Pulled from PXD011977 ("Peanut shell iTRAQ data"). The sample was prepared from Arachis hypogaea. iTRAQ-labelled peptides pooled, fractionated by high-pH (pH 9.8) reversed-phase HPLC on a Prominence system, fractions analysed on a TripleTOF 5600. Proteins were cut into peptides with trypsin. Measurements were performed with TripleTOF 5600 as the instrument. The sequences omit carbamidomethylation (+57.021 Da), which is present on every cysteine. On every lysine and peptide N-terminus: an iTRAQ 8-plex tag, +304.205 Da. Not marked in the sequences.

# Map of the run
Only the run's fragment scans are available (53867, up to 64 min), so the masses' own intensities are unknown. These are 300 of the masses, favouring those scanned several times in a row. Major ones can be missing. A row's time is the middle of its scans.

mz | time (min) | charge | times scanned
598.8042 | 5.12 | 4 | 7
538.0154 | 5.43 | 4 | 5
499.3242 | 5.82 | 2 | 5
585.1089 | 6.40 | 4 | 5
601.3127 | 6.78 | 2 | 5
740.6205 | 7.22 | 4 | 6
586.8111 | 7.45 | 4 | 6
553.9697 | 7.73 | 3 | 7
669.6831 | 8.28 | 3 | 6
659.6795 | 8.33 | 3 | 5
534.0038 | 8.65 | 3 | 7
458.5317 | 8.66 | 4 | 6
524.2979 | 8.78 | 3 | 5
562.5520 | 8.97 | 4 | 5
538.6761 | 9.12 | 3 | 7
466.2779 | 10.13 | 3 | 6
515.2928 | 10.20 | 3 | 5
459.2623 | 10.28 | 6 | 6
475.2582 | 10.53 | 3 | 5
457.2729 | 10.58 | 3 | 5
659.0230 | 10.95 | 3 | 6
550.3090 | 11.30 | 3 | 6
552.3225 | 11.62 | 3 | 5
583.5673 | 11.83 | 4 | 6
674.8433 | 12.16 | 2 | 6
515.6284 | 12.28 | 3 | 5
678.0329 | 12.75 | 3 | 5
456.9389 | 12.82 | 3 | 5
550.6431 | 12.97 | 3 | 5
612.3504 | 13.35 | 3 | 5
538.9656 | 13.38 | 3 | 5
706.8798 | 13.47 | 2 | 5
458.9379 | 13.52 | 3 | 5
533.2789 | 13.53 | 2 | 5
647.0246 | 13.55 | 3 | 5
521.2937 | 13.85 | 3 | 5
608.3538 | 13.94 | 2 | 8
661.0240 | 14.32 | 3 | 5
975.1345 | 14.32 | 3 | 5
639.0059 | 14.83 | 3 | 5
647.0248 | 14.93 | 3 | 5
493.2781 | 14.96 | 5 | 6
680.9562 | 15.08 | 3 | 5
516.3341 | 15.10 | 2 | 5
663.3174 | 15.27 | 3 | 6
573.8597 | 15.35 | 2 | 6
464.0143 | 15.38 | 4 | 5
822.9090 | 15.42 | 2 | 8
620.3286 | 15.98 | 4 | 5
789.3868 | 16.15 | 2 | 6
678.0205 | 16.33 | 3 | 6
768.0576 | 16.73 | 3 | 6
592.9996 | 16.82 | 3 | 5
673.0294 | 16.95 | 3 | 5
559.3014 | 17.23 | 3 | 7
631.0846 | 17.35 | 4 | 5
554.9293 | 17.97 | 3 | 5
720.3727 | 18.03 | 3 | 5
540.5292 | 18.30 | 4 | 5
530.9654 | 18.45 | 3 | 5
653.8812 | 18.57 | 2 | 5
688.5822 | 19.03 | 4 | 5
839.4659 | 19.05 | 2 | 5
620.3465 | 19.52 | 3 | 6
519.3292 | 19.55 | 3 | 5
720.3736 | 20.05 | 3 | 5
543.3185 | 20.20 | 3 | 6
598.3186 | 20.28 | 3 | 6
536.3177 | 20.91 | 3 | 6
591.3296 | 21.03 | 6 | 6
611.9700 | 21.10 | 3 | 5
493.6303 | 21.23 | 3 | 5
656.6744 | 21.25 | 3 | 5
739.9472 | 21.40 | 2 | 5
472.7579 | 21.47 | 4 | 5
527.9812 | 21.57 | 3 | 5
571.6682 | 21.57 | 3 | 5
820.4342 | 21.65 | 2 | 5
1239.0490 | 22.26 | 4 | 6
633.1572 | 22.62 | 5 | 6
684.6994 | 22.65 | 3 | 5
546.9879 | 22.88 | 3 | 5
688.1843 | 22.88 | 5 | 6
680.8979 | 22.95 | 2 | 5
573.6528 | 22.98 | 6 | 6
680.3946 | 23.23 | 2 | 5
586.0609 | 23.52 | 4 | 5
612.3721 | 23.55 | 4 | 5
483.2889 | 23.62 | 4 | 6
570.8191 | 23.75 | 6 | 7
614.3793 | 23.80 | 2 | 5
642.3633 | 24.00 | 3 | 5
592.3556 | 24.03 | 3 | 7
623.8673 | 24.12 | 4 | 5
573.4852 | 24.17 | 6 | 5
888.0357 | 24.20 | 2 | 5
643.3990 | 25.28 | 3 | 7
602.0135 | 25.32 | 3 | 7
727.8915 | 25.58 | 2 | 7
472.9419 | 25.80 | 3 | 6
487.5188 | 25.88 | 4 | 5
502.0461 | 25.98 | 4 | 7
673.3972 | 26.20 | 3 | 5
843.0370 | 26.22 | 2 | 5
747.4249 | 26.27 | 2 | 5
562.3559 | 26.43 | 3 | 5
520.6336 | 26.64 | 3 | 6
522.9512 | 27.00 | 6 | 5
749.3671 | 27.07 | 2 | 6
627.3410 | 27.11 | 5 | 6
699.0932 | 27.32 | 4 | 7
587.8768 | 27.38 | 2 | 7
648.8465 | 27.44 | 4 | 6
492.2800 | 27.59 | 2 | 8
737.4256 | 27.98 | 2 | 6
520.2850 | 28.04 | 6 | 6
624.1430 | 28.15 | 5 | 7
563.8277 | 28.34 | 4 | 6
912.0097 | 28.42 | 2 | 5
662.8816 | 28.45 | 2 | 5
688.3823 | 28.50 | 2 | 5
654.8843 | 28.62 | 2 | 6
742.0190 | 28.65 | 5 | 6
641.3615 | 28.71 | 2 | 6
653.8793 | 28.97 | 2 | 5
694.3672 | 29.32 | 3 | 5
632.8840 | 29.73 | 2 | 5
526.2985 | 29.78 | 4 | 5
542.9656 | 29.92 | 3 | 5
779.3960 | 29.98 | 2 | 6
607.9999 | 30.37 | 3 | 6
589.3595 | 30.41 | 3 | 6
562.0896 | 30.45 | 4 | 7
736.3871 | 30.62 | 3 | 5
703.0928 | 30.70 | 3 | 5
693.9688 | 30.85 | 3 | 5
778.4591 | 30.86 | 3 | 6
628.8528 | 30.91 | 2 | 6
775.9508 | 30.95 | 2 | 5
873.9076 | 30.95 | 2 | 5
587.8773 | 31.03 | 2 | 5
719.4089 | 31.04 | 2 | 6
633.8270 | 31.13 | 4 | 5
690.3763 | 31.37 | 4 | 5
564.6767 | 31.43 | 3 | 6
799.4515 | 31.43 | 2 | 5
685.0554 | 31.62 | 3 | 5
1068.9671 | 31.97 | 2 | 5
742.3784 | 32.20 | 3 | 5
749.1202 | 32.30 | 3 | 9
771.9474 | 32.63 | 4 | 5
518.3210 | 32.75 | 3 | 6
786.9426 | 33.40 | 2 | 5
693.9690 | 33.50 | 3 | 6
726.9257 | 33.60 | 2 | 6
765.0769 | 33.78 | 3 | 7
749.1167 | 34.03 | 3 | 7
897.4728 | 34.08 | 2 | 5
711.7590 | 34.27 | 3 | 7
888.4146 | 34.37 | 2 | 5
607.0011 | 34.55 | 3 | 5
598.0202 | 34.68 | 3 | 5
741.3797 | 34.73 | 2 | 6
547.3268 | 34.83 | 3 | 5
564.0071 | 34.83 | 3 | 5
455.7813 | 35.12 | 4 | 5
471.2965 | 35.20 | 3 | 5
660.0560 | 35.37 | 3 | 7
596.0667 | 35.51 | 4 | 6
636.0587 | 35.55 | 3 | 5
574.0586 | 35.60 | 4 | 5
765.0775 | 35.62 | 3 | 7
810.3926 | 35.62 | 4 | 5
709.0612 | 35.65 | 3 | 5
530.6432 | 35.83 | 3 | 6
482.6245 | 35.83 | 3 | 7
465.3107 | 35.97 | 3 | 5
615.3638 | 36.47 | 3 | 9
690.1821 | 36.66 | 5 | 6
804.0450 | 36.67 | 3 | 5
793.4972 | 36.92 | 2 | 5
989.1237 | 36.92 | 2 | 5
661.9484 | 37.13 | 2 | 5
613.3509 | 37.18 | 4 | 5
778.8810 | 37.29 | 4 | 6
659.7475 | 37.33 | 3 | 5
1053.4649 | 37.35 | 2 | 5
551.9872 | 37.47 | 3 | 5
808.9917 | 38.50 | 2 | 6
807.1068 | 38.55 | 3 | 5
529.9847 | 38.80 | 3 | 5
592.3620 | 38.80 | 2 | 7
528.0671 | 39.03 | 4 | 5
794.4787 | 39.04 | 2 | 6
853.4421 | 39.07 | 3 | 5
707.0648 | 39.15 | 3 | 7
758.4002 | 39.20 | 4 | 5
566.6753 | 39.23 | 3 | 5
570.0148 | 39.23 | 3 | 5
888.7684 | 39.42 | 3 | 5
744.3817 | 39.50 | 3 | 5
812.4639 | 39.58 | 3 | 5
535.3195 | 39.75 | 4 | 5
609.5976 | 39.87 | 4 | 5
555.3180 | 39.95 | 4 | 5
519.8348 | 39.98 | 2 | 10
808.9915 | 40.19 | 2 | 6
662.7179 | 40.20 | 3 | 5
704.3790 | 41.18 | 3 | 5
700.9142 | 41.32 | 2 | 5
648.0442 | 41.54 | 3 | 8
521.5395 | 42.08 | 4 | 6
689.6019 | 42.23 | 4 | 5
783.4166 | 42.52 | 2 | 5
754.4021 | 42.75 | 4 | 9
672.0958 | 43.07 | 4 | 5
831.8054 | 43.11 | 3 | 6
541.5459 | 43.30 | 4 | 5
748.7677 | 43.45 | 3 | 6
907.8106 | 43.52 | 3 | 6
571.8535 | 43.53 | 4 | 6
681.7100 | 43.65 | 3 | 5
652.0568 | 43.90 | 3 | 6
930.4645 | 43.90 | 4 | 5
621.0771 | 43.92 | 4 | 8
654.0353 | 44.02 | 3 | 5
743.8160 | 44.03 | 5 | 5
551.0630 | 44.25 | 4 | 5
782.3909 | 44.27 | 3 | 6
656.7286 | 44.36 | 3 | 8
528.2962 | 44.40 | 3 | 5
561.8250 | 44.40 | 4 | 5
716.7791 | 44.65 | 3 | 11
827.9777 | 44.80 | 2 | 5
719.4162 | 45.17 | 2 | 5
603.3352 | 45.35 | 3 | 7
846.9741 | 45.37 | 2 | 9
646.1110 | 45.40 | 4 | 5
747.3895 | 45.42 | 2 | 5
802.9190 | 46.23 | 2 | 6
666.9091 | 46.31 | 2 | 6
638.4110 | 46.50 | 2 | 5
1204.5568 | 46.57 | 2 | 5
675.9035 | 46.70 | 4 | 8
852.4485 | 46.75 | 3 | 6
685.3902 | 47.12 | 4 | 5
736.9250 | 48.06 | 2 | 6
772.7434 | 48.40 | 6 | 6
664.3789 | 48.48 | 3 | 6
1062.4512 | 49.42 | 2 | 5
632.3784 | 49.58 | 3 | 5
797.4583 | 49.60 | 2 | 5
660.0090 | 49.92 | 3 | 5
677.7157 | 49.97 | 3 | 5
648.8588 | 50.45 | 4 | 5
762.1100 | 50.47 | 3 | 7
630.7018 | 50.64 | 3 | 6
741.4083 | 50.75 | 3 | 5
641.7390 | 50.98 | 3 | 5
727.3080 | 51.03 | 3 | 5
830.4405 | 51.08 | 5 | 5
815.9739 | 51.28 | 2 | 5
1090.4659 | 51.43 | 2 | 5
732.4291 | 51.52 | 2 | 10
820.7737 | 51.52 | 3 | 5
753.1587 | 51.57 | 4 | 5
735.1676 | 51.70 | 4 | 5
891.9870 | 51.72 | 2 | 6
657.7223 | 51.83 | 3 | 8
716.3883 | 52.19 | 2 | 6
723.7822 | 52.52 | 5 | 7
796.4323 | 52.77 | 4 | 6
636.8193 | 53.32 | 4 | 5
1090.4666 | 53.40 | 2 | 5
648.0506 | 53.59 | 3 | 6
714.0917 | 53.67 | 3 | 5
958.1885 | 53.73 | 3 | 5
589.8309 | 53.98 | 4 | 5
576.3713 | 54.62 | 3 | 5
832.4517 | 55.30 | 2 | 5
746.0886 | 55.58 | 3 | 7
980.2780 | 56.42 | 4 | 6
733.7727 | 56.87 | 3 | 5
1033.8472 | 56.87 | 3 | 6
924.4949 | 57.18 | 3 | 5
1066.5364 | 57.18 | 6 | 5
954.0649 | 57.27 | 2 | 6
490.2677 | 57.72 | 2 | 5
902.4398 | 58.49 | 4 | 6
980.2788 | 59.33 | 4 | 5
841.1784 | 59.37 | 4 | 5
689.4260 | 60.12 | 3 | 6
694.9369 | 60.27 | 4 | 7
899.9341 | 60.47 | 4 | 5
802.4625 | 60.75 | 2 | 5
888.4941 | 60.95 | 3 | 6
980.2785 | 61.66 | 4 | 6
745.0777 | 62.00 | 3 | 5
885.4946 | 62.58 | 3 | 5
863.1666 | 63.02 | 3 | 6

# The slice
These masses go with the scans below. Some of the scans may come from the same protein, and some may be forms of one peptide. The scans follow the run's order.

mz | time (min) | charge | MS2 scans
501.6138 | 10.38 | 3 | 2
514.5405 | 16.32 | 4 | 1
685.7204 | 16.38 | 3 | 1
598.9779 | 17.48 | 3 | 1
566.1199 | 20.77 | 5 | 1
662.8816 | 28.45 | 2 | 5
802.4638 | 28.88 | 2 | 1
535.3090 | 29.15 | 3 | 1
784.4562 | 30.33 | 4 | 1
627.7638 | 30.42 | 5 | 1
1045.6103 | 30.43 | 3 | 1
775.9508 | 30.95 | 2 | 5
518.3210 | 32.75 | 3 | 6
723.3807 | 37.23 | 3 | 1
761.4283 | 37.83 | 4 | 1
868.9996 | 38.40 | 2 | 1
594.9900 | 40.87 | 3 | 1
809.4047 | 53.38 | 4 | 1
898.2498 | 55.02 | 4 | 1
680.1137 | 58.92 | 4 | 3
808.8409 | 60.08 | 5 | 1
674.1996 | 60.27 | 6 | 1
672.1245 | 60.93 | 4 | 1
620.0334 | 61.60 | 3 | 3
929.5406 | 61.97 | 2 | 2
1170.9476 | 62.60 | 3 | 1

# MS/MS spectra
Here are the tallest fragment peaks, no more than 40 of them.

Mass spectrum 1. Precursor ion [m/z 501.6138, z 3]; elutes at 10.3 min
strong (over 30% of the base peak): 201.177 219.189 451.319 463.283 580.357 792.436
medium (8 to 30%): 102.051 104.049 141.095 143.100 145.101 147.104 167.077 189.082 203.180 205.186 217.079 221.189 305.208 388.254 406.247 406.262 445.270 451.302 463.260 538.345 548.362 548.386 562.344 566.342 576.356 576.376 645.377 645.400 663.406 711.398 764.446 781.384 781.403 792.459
Interpretation: TGISEMEK [confident]
Fragment matches: 406.262 b1; 445.270 b2-H2O; 451.319 y1; 463.283 b2; 548.362 a3; 562.344 y2-H2O; 576.356 b3; 580.357 y2; 645.377 b4-H2O; 663.406 b4; 711.398 y3; 764.446 a5; 792.436 b5

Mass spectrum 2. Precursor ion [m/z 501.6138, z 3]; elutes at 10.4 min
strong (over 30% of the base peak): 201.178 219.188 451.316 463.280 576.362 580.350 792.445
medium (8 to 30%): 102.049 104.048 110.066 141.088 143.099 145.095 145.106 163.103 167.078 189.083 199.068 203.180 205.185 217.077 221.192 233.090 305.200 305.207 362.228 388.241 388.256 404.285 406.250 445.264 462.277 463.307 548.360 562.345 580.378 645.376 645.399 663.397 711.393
The same precursor as scan 1 and at about the same time. Recurring here: scan 1's b2, b3, b4, b5, y1, y2 and y3.
Interpretation: TGISEMEK [confident]
Fragment matches: 445.264 b2-H2O; 451.316 y1; 463.280 b2; 548.360 a3; 562.345 y2-H2O; 576.362 b3; 580.350 y2; 645.376 b4-H2O; 663.397 b4; 711.393 y3; 792.445 b5

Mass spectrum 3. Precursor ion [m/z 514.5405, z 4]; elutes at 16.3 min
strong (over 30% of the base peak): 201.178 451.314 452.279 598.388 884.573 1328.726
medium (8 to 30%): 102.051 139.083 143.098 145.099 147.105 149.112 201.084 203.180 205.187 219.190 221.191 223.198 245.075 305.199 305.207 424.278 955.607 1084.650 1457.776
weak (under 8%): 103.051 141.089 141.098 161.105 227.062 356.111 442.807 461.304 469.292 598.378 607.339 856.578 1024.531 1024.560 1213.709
Interpretation: FKAEEDEFK [confident]
Fragment matches: 201.084 int. AE; 245.075 int. ED; 424.278 a1; 451.314 y1; 452.279 b1; 598.388 y2; 856.578 a2; 884.573 b2; 955.607 b3; 1084.650 b4; 1213.709 b5; 1328.726 b6; 1457.776 b7

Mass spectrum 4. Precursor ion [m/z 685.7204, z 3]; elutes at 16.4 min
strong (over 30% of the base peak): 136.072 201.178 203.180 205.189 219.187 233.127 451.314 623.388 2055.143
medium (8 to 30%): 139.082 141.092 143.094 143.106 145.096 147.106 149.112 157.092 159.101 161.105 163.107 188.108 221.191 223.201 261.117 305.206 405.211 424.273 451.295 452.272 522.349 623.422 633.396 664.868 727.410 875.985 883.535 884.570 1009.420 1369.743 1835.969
Interpretation: FKAEEDEFK [probable]
Fragment matches: 451.314 y1; 664.868 b6^2; 884.570 b2; 2055.143 p

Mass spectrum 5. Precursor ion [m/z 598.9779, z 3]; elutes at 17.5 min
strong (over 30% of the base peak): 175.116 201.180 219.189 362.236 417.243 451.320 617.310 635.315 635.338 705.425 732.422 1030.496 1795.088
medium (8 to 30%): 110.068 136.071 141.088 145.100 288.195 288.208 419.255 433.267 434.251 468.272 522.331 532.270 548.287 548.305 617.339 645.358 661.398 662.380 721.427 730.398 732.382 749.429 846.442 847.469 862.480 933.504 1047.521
Interpretation: GGESINSNSLDELR [confident]
Fragment matches: 175.116 y1; 288.208 y2; 362.236 b1; 417.243 y3; 419.255 b2; 532.270 y4; 548.305 b3; 617.310 b4-H2O; 635.338 b4; 645.358 y5; 730.398 b5-H2O; 732.382 y6; 846.442 y7; 1030.496 y9-NH3; 1047.521 y9

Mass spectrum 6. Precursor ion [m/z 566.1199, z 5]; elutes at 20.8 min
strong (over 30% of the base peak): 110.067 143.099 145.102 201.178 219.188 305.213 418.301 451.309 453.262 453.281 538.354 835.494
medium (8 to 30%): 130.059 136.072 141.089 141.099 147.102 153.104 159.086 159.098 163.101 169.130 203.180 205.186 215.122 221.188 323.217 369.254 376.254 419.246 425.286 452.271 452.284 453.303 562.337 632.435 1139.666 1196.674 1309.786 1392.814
Interpretation: KWTDGLTLQHFDTHSK [probable]
Fragment matches: 305.213 whole tag; 369.254 b1^2; 453.303 b2-H2O^2; 538.354 y2; 1139.666 b4; 1196.674 b5; 1309.786 b6; 1392.814 b7-H2O

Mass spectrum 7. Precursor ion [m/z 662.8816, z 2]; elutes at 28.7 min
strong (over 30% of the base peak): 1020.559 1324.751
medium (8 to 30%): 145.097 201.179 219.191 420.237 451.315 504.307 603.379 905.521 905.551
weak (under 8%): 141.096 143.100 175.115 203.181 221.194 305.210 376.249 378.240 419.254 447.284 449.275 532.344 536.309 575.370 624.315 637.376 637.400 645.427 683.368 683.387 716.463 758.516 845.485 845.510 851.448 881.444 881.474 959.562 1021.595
Interpretation: N[Deamidated]GFINLVSR [unlikely]
Fragment matches: 420.237 b1; 851.448 b5; 905.521 y8; 1324.751 p

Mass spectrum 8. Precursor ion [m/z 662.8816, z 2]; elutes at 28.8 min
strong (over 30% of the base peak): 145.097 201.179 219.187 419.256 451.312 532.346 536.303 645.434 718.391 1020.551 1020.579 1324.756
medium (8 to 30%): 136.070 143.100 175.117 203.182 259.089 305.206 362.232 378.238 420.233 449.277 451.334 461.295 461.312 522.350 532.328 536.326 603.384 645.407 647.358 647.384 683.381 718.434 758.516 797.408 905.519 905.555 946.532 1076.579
Interpretation: unknown

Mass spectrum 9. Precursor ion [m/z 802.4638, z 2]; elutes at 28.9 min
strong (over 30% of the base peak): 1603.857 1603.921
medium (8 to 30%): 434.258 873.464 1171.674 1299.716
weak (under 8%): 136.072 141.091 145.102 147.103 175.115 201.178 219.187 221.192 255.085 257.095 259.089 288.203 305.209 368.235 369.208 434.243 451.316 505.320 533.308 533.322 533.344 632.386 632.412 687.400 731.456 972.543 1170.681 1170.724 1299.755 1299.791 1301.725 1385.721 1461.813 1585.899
Interpretation: EVVVWGTGSPLR [probable]
Fragment matches: 288.203 y2; 368.235 y3-NH3; 434.258 b1; 505.320 a2; 533.322 b2; 632.386 b3; 731.456 b4; 873.464 y8; 972.543 y9; 1170.681 y11; 1603.921 p

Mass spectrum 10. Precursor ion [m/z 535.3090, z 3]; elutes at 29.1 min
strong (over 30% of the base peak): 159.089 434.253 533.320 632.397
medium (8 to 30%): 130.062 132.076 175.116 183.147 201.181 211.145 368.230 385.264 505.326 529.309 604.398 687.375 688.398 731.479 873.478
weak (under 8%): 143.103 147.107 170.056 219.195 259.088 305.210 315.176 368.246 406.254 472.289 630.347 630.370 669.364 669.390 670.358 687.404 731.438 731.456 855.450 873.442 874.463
The same neutral mass as scan 9, in a different charge state and at about the same time. Shared peaks include that scan's b1, b2, b3 and b4.
Interpretation: EVVVWGTGSPLR [confident]
Fragment matches: 159.089 immonium W; 175.116 y1; 183.147 int. PL-CO; 211.145 int. PL; 305.210 whole tag; 368.230 y3-NH3; 406.254 a1; 434.253 b1; 472.289 y4; 505.326 a2; 529.309 y5; 533.320 b2; 604.398 a3; 630.347 y6; 632.397 b3; 669.364 y7-H2O; 670.358 y7-NH3; 687.375 y7; 731.456 b4; 855.450 y8-H2O; 873.442 y8

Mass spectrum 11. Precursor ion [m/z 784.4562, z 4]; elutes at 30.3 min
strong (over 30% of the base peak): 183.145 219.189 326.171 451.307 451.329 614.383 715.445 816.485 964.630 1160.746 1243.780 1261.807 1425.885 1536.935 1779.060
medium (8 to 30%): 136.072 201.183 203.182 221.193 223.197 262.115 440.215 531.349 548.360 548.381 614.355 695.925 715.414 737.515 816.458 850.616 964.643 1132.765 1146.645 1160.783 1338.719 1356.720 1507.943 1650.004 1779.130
Interpretation: KINPVTFQLEPIDNTTTYK [confident]
Fragment matches: 326.171 int. PID; 440.215 int. PIDN; 531.349 b4^2; 614.383 y2; 695.925 b7-H2O^2; 737.515 b1; 816.485 y4; 964.643 b3; 1132.765 a5; 1160.746 b5; 1243.780 b6-H2O; 1261.807 b6; 1338.719 y9-H2O; 1356.720 y9; 1536.935 b8; 1650.004 b9; 1779.060 b10

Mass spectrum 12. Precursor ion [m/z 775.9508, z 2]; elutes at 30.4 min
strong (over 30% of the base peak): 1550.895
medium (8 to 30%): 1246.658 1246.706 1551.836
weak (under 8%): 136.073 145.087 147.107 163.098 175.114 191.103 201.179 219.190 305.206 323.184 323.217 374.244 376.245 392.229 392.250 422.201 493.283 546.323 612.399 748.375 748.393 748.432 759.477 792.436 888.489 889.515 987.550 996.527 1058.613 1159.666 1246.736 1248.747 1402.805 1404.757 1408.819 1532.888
Interpretation: STAVEFGPLGIR [probable]
Fragment matches: 392.250 b1; 493.283 b2; 546.323 b3-H2O; 792.436 b5; 888.489 y8; 987.550 y9; 996.527 b7; 1058.613 y10; 1159.666 y11

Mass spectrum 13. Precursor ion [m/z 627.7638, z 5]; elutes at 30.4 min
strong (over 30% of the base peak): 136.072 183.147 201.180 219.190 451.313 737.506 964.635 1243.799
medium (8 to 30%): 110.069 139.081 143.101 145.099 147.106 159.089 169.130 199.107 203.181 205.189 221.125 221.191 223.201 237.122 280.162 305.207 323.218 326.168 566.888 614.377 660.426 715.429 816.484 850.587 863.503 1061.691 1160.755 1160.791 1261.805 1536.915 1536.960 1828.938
The same neutral mass as scan 11, in a different charge state and at about the same time. Recurring here: scan 11's b1, b3, b5, b6, b8, y2 and y4.
Interpretation: KINPVTFQLEPIDNTTTYK [confident]
Fragment matches: 326.168 int. PID; 451.313 y1; 614.377 y2; 715.429 y3; 737.506 b1; 816.484 y4; 850.587 b2; 964.635 b3; 1061.691 b4; 1160.755 b5; 1243.799 b6-H2O; 1261.805 b6; 1536.915 b8

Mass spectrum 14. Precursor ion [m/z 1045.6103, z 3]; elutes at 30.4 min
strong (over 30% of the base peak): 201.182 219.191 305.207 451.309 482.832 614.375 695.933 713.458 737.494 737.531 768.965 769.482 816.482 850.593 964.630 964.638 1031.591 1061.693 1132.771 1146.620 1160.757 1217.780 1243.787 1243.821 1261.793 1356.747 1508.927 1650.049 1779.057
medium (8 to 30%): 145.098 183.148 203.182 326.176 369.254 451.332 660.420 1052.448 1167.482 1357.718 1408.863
Same neutral mass as scan 11, in a different charge state and at about the same time. Recurring here: scan 11's b3, b5, b6, b10, y2, y4 and y9.
Interpretation: KINPVTFQLEPIDNTTTYK [confident]
Fragment matches: 369.254 b1^2; 482.832 b3^2; 614.375 y2; 695.933 b7-H2O^2; 768.965 b8^2; 816.482 y4; 850.593 b2; 964.638 b3; 1061.693 b4; 1160.757 b5; 1243.787 b6-H2O; 1261.793 b6; 1356.747 y9; 1408.863 b7; 1650.049 b9; 1779.057 b10

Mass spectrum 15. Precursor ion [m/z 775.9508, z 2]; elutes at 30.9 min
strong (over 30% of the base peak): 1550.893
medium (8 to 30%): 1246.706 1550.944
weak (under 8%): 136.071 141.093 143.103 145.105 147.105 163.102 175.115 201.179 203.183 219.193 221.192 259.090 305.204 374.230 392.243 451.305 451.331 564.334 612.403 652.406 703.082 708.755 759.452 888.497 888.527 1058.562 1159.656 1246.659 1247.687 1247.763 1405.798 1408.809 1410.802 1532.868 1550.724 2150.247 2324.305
The same precursor as scan 12. Shared peaks include that scan's b1, y8 and y11.
Interpretation: STAVEFGPLGIR [probable]
Fragment matches: 392.243 b1; 564.334 b3; 759.452 y7; 888.497 y8; 1159.656 y11; 1550.893 p

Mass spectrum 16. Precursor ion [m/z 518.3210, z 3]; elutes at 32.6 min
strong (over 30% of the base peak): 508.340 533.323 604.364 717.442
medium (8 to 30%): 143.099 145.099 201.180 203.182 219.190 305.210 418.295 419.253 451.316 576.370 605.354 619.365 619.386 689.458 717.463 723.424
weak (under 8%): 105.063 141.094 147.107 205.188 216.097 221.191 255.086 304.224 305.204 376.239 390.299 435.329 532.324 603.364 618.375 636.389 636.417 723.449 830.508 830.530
Interpretation: LDALLSQGK [confident]
Fragment matches: 216.097 int. SQ; 305.210 whole tag; 390.299 a1; 418.295 b1; 451.316 y1; 508.340 y2; 533.323 b2; 576.370 a3; 604.364 b3; 619.365 y3-NH3; 636.389 y3; 717.442 b4; 723.424 y4; 830.530 b5

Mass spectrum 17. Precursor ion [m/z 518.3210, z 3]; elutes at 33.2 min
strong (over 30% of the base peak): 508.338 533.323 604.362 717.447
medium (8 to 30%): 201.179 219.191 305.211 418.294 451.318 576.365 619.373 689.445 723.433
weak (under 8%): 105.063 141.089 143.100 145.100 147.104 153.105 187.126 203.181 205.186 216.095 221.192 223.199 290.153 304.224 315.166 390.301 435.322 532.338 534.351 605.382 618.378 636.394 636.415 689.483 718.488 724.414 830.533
Same precursor as scan 16. Recurring here: that scan's b2, b3, b4, b5, y1, y2, y3 and y4.
Interpretation: LDALLSQGK [confident]
Fragment matches: 305.211 whole tag; 390.301 a1; 418.294 b1; 451.318 y1; 508.338 y2; 533.323 b2; 576.365 a3; 604.362 b3; 619.373 y3-NH3; 636.394 y3; 689.445 a4; 717.447 b4; 723.433 y4; 830.533 b5

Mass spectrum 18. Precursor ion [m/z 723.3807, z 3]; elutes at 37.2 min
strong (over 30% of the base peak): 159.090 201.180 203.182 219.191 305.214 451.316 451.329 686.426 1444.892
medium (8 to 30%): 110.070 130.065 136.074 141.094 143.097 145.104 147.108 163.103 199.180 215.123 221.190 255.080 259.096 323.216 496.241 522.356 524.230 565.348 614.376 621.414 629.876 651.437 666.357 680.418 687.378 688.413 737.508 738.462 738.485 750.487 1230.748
Interpretation: no confident match

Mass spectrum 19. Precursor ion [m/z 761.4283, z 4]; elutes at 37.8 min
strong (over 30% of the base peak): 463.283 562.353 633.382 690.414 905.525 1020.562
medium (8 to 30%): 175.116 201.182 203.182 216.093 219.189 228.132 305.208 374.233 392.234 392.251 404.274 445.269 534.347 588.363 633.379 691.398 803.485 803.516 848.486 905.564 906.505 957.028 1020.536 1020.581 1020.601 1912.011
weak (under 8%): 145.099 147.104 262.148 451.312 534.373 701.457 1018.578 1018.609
Interpretation: SAVAGLSQISENEKN[Deamidated]GFINLVSR [probable]
Fragment matches: 175.116 y1; 228.132 int. IN; 262.148 y2; 305.208 whole tag; 392.251 b1; 445.269 b2-H2O; 463.283 b2; 534.347 a3; 562.353 b3; 633.382 b4; 690.414 b5; 803.485 b6; 848.486 y7; 905.525 y8; 1018.578 b8; 1020.536 y9; 1912.011 y14

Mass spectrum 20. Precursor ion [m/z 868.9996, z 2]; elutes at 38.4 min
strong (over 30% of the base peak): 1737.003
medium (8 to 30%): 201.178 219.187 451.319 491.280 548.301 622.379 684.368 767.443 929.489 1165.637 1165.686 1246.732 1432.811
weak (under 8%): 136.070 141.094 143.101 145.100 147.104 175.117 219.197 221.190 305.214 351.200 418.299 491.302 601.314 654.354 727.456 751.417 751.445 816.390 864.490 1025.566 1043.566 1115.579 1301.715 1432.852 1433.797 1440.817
Interpretation: WYLENYKL [probable]
Fragment matches: 305.214 whole tag; 654.354 b2; 727.456 y3; 767.443 b3

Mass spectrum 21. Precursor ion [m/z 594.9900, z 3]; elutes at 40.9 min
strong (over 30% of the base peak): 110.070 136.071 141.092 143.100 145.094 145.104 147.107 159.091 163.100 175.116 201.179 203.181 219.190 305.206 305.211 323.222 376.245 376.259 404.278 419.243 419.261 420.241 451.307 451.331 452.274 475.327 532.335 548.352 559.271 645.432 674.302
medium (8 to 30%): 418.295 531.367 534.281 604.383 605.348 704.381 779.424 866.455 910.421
Interpretation: none found

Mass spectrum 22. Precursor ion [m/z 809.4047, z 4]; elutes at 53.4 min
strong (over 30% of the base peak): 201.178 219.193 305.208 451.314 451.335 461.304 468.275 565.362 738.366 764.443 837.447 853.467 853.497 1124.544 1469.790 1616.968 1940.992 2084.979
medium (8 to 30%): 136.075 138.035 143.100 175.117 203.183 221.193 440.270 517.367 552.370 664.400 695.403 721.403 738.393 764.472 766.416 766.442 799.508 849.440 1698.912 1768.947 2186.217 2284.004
Interpretation: GGFDGVLGAATATFRPGDNGDFSEDLWR with an M+2 precursor [possible] or GGFDGVLGAATATFRPGDN[Deamidated]GDFSEDLWR with an M+1 precursor [unlikely]
Fragment matches under the best match: 175.117 y1; 738.366 b5; 837.447 b6

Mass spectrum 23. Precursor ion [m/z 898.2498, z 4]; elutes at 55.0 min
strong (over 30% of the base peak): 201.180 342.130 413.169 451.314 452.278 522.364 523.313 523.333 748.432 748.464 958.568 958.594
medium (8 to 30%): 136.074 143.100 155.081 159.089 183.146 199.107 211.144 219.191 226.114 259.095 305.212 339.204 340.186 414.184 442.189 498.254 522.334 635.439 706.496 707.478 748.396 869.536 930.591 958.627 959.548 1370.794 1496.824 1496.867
Interpretation: FAPQPIPEDALLTGPLEPTNEWYAIAK [probable]
Fragment matches: 136.074 immonium Y; 159.089 immonium W; 305.212 whole tag; 339.204 int. QPI; 340.186 int. IPE; 342.130 int. PED; 413.169 int. PEDA; 451.314 y1; 452.278 b1; 522.364 y2; 523.313 b2; 635.439 y3; 748.432 b4; 869.536 y5; 958.568 b6; 1496.824 y10

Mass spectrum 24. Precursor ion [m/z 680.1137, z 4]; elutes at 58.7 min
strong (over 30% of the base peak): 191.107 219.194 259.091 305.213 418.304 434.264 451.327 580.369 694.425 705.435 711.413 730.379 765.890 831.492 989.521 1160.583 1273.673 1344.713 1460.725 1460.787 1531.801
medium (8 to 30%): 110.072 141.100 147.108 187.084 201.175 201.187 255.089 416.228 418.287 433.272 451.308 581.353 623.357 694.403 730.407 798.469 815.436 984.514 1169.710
Interpretation: EFLHVDDLADAVVFMMEK [confident]
Fragment matches: 110.072 immonium H; 305.213 whole tag; 434.264 b1; 451.327 y1; 580.369 y2; 694.403 b3; 711.413 y3; 730.379 b10^2; 765.890 b11^2; 815.436 b12^2; 989.521 y5; 1160.583 b7; 1273.673 b8; 1344.713 b9

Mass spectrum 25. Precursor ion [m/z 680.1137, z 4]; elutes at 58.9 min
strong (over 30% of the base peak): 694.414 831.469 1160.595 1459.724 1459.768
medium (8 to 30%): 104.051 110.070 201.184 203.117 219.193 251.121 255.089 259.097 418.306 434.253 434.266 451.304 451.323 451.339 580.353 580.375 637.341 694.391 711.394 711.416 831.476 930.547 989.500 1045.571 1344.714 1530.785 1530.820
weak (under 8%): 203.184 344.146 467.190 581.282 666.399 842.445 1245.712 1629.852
Same precursor as scan 24 and at about the same time. The peaks in common include scan 24's b3, b7, b9, y1 and y5.
Interpretation: EFLHVDDLADAVVFMMEK [confident]
Fragment matches: 104.051 immonium M; 110.070 immonium H; 344.146 int. DDL; 434.253 b1; 451.323 y1; 467.190 int. HVDD; 580.353 y2; 637.341 b8^2; 694.414 b3; 711.394 y3; 831.469 b4; 842.445 y4; 930.547 b5; 989.500 y5; 1045.571 b6; 1160.595 b7; 1344.714 b9; 1459.724 b10; 1530.785 b11; 1629.852 b12

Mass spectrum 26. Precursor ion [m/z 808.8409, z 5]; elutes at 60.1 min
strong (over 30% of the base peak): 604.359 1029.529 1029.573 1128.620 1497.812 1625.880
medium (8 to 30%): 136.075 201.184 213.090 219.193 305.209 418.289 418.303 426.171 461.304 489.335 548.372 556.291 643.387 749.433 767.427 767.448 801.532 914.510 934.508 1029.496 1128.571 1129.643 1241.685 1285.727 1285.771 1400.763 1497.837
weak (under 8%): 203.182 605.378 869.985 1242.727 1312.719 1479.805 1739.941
Interpretation: IADYFDVIAGTSTGGLITAMLGAPDANANNPRPK [probable]
Fragment matches: 136.075 immonium Y; 213.090 int. PD; 418.303 b1; 426.171 int. DYF; 489.335 b2; 548.372 y2; 604.359 b3; 749.433 b4-H2O; 767.427 b4; 801.532 y4; 869.985 y14^2; 914.510 b5; 1029.529 b6; 1128.571 b7; 1241.685 b8; 1285.727 y9; 1312.719 b9; 1400.763 y10; 1479.805 y11-H2O; 1497.812 y11; 1625.880 y13

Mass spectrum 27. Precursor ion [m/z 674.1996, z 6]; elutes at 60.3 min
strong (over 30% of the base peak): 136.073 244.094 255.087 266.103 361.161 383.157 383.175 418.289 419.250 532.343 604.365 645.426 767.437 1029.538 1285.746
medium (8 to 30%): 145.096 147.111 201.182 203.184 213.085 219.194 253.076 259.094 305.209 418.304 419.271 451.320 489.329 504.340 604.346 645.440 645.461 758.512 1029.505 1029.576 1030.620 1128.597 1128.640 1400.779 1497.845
The same neutral mass as scan 26, in a different charge state and at about the same time. The peaks in common include that scan's b1, b2, b3, b4, b7, y9 and y10.
Interpretation: IADYFDVIAGTSTGGLITAMLGAPDANANNPRPK [probable]
Fragment matches: 136.073 immonium Y; 418.304 b1; 451.320 y1; 489.329 b2; 604.365 b3; 767.437 b4; 1029.505 b6; 1128.597 b7; 1285.746 y9; 1400.779 y10; 1497.845 y11

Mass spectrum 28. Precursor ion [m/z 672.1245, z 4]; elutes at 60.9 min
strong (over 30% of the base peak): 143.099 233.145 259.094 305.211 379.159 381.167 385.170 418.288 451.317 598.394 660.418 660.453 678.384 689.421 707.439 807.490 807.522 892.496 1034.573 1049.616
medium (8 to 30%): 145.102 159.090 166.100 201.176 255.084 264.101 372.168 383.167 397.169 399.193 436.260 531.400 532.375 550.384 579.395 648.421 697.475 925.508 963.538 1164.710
Interpretation: ILEFIEDVTSNADQVQQK [probable]
Fragment matches: 305.211 whole tag; 451.317 y1; 660.418 b3; 689.421 y3-H2O; 707.439 y3; 807.490 b4; 1049.616 b6

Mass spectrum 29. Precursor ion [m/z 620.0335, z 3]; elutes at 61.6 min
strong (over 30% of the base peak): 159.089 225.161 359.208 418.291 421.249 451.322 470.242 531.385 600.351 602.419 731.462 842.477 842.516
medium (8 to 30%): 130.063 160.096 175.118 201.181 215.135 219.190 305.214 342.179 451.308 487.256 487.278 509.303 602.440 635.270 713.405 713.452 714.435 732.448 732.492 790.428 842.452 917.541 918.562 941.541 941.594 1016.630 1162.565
Interpretation: LLAEWVELLQPSR [confident]
Fragment matches: 159.089 immonium W; 175.118 y1; 305.214 whole tag; 342.179 y3-NH3; 359.208 y3; 418.291 b1; 470.242 y4-NH3; 487.256 y4; 531.385 b2; 600.351 y5; 602.419 b3; 713.452 b4-H2O; 731.462 b4; 842.477 y7; 917.541 b5; 941.541 y8

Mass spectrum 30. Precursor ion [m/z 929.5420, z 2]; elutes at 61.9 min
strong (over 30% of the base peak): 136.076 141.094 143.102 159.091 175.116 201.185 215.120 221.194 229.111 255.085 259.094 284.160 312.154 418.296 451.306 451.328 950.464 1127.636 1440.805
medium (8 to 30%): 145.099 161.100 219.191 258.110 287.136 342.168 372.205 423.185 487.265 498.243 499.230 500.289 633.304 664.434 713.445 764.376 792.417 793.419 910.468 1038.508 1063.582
The same neutral mass as scan 29, in a different charge state and at about the same time. The peaks in common include that scan's b1, y1 and y4.
Interpretation: LLAEWVELLQPSR [probable]
Fragment matches: 159.091 immonium W; 175.116 y1; 418.296 b1; 487.265 y4; 713.445 b4-H2O; 1127.636 y9; 1440.805 y12

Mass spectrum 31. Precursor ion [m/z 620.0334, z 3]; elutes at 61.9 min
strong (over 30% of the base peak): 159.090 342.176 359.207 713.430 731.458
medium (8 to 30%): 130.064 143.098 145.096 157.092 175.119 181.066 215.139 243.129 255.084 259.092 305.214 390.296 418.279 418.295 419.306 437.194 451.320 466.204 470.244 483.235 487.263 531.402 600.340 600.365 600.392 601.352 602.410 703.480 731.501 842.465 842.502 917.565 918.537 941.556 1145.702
The same precursor as scan 29 and at about the same time. The peaks in common include scan 29's b3, b4, y1, y3, y4, y5, y7 and y8.
Interpretation: LLAEWVELLQPSR [confident]
Fragment matches: 159.090 immonium W; 175.119 y1; 305.214 whole tag; 342.176 y3-NH3; 359.207 y3; 390.296 a1; 418.295 b1; 470.244 y4-NH3; 487.263 y4; 600.340 y5; 602.410 b3; 713.430 y6; 731.458 b4; 842.465 y7; 941.556 y8

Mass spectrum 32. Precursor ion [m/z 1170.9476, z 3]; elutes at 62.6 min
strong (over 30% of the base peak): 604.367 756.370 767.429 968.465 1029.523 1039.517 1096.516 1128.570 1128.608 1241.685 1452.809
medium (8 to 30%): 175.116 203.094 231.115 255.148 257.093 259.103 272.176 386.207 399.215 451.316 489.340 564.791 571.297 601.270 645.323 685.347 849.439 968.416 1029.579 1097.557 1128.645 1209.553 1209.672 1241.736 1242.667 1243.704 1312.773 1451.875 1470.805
Against scan 27, this peptide measures about 529.33 Da lighter. Recurring here: that scan's b2, b3, b4 and b6.
Interpretation: IADYFDVIAGTSTGGLITAMLGAPDANANNPR [probable]
Fragment matches: 175.116 y1; 255.148 y2-NH3; 272.176 y2; 489.340 b2; 571.297 y5; 604.367 b3; 685.347 y6; 756.370 y7; 767.429 b4; 968.465 y9; 1029.523 b6; 1039.517 y10; 1096.516 y11; 1128.570 b7; 1241.685 b8; 1470.805 b11

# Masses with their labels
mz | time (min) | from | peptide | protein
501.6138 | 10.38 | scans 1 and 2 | TGISEMEK | argininosuccinate synthase (A0A444ZK96)
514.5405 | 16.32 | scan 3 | FKAEEDEFK | Patatin (A0A444WVN5)
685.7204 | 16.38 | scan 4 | FKAEEDEFK | Patatin (A0A444WVN5)
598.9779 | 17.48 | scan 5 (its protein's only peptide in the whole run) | GGESINSNSLDELR | Single-stranded DNA-binding protein (A0A6B9V7D3) (rests on one peptide)
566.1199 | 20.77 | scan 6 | KWTDGLTLQHFDTHSK | MPN domain-containing protein (A0A445BC64)
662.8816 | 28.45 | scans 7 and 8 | N[Deamidated]GFINLVSR (only a guess) | UTP--glucose-1-phosphate uridylyltransferase (A0A445DQ58), if the peptide is right
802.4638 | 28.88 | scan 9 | EVVVWGTGSPLR | GDP-L-fucose synthase (A0A444ZK95)
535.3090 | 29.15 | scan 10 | EVVVWGTGSPLR | GDP-L-fucose synthase (A0A444ZK95)
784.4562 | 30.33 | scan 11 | KINPVTFQLEPIDNTTTYK | Patatin (A0A444WVN5)
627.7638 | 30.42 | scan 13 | KINPVTFQLEPIDNTTTYK | Patatin (A0A444WVN5)
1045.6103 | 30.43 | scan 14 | KINPVTFQLEPIDNTTTYK | Patatin (A0A444WVN5)
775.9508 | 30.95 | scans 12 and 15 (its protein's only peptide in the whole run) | STAVEFGPLGIR | Secoisolariciresinol dehydrogenase (A0A445BZQ3) (rests on one peptide)
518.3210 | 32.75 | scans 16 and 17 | LDALLSQGK | UTP--glucose-1-phosphate uridylyltransferase (A0A445DQ58)
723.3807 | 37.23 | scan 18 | not assigned | -
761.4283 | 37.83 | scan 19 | SAVAGLSQISENEKN[Deamidated]GFINLVSR | UTP--glucose-1-phosphate uridylyltransferase (A0A445DQ58)
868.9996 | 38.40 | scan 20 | WYLENYKL | GDP-L-fucose synthase (A0A444ZK95)
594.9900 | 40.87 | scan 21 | not assigned | -
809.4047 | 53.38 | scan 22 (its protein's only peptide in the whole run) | GGFDGVLGAATATFRPGDNGDFSEDLWR with an M+2 precursor (only a guess) | PROP1-like PPR domain-containing protein (A0A444YWU7), if the peptide is right (rests on one peptide)
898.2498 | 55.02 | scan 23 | FAPQPIPEDALLTGPLEPTNEWYAIAK | GDP-L-fucose synthase (A0A444ZK95)
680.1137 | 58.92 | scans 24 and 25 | EFLHVDDLADAVVFMMEK | GDP-L-fucose synthase (A0A444ZK95)
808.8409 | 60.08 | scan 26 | IADYFDVIAGTSTGGLITAMLGAPDANANNPRPK | Patatin (A0A444WVN5)
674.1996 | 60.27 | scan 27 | IADYFDVIAGTSTGGLITAMLGAPDANANNPRPK | Patatin (A0A444WVN5)
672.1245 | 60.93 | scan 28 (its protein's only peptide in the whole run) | ILEFIEDVTSNADQVQQK | Indole-3-acetic acid-amido synthetase (A0A445DYW9) (rests on one peptide)
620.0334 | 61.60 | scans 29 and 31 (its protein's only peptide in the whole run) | LLAEWVELLQPSR | PROP1-like PPR domain-containing protein (A0A444YWU7) (rests on one peptide)
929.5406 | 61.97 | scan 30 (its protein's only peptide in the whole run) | LLAEWVELLQPSR | PROP1-like PPR domain-containing protein (A0A444YWU7) (rests on one peptide)
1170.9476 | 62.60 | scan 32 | IADYFDVIAGTSTGGLITAMLGAPDANANNPR | Patatin (A0A444WVN5)

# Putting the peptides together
- Scans 3, 4, 11, 13, 14, 26, 27 and 32: 4 peptides of Patatin (Ahy_Scaffold1g107416, A0A444WVN5). These scans cover residues 55-88, 162-170 and 362-380 of its 406 residues.
- Scans 9, 10, 20, 23, 24 and 25: 4 peptides of GDP-L-fucose synthase (Ahy_B04g071226, A0A444ZK95). These scans cover residues 207-233, 291-320 and 395-402 of its 402 residues.
- Scans 16, 17 and 19: 2 peptides of UTP--glucose-1-phosphate uridylyltransferase (Ahy_A03g011249, A0A445DQ58). These scans cover residues 19-41 and 211-219 of its 475 residues. Scan 7 may belong here too.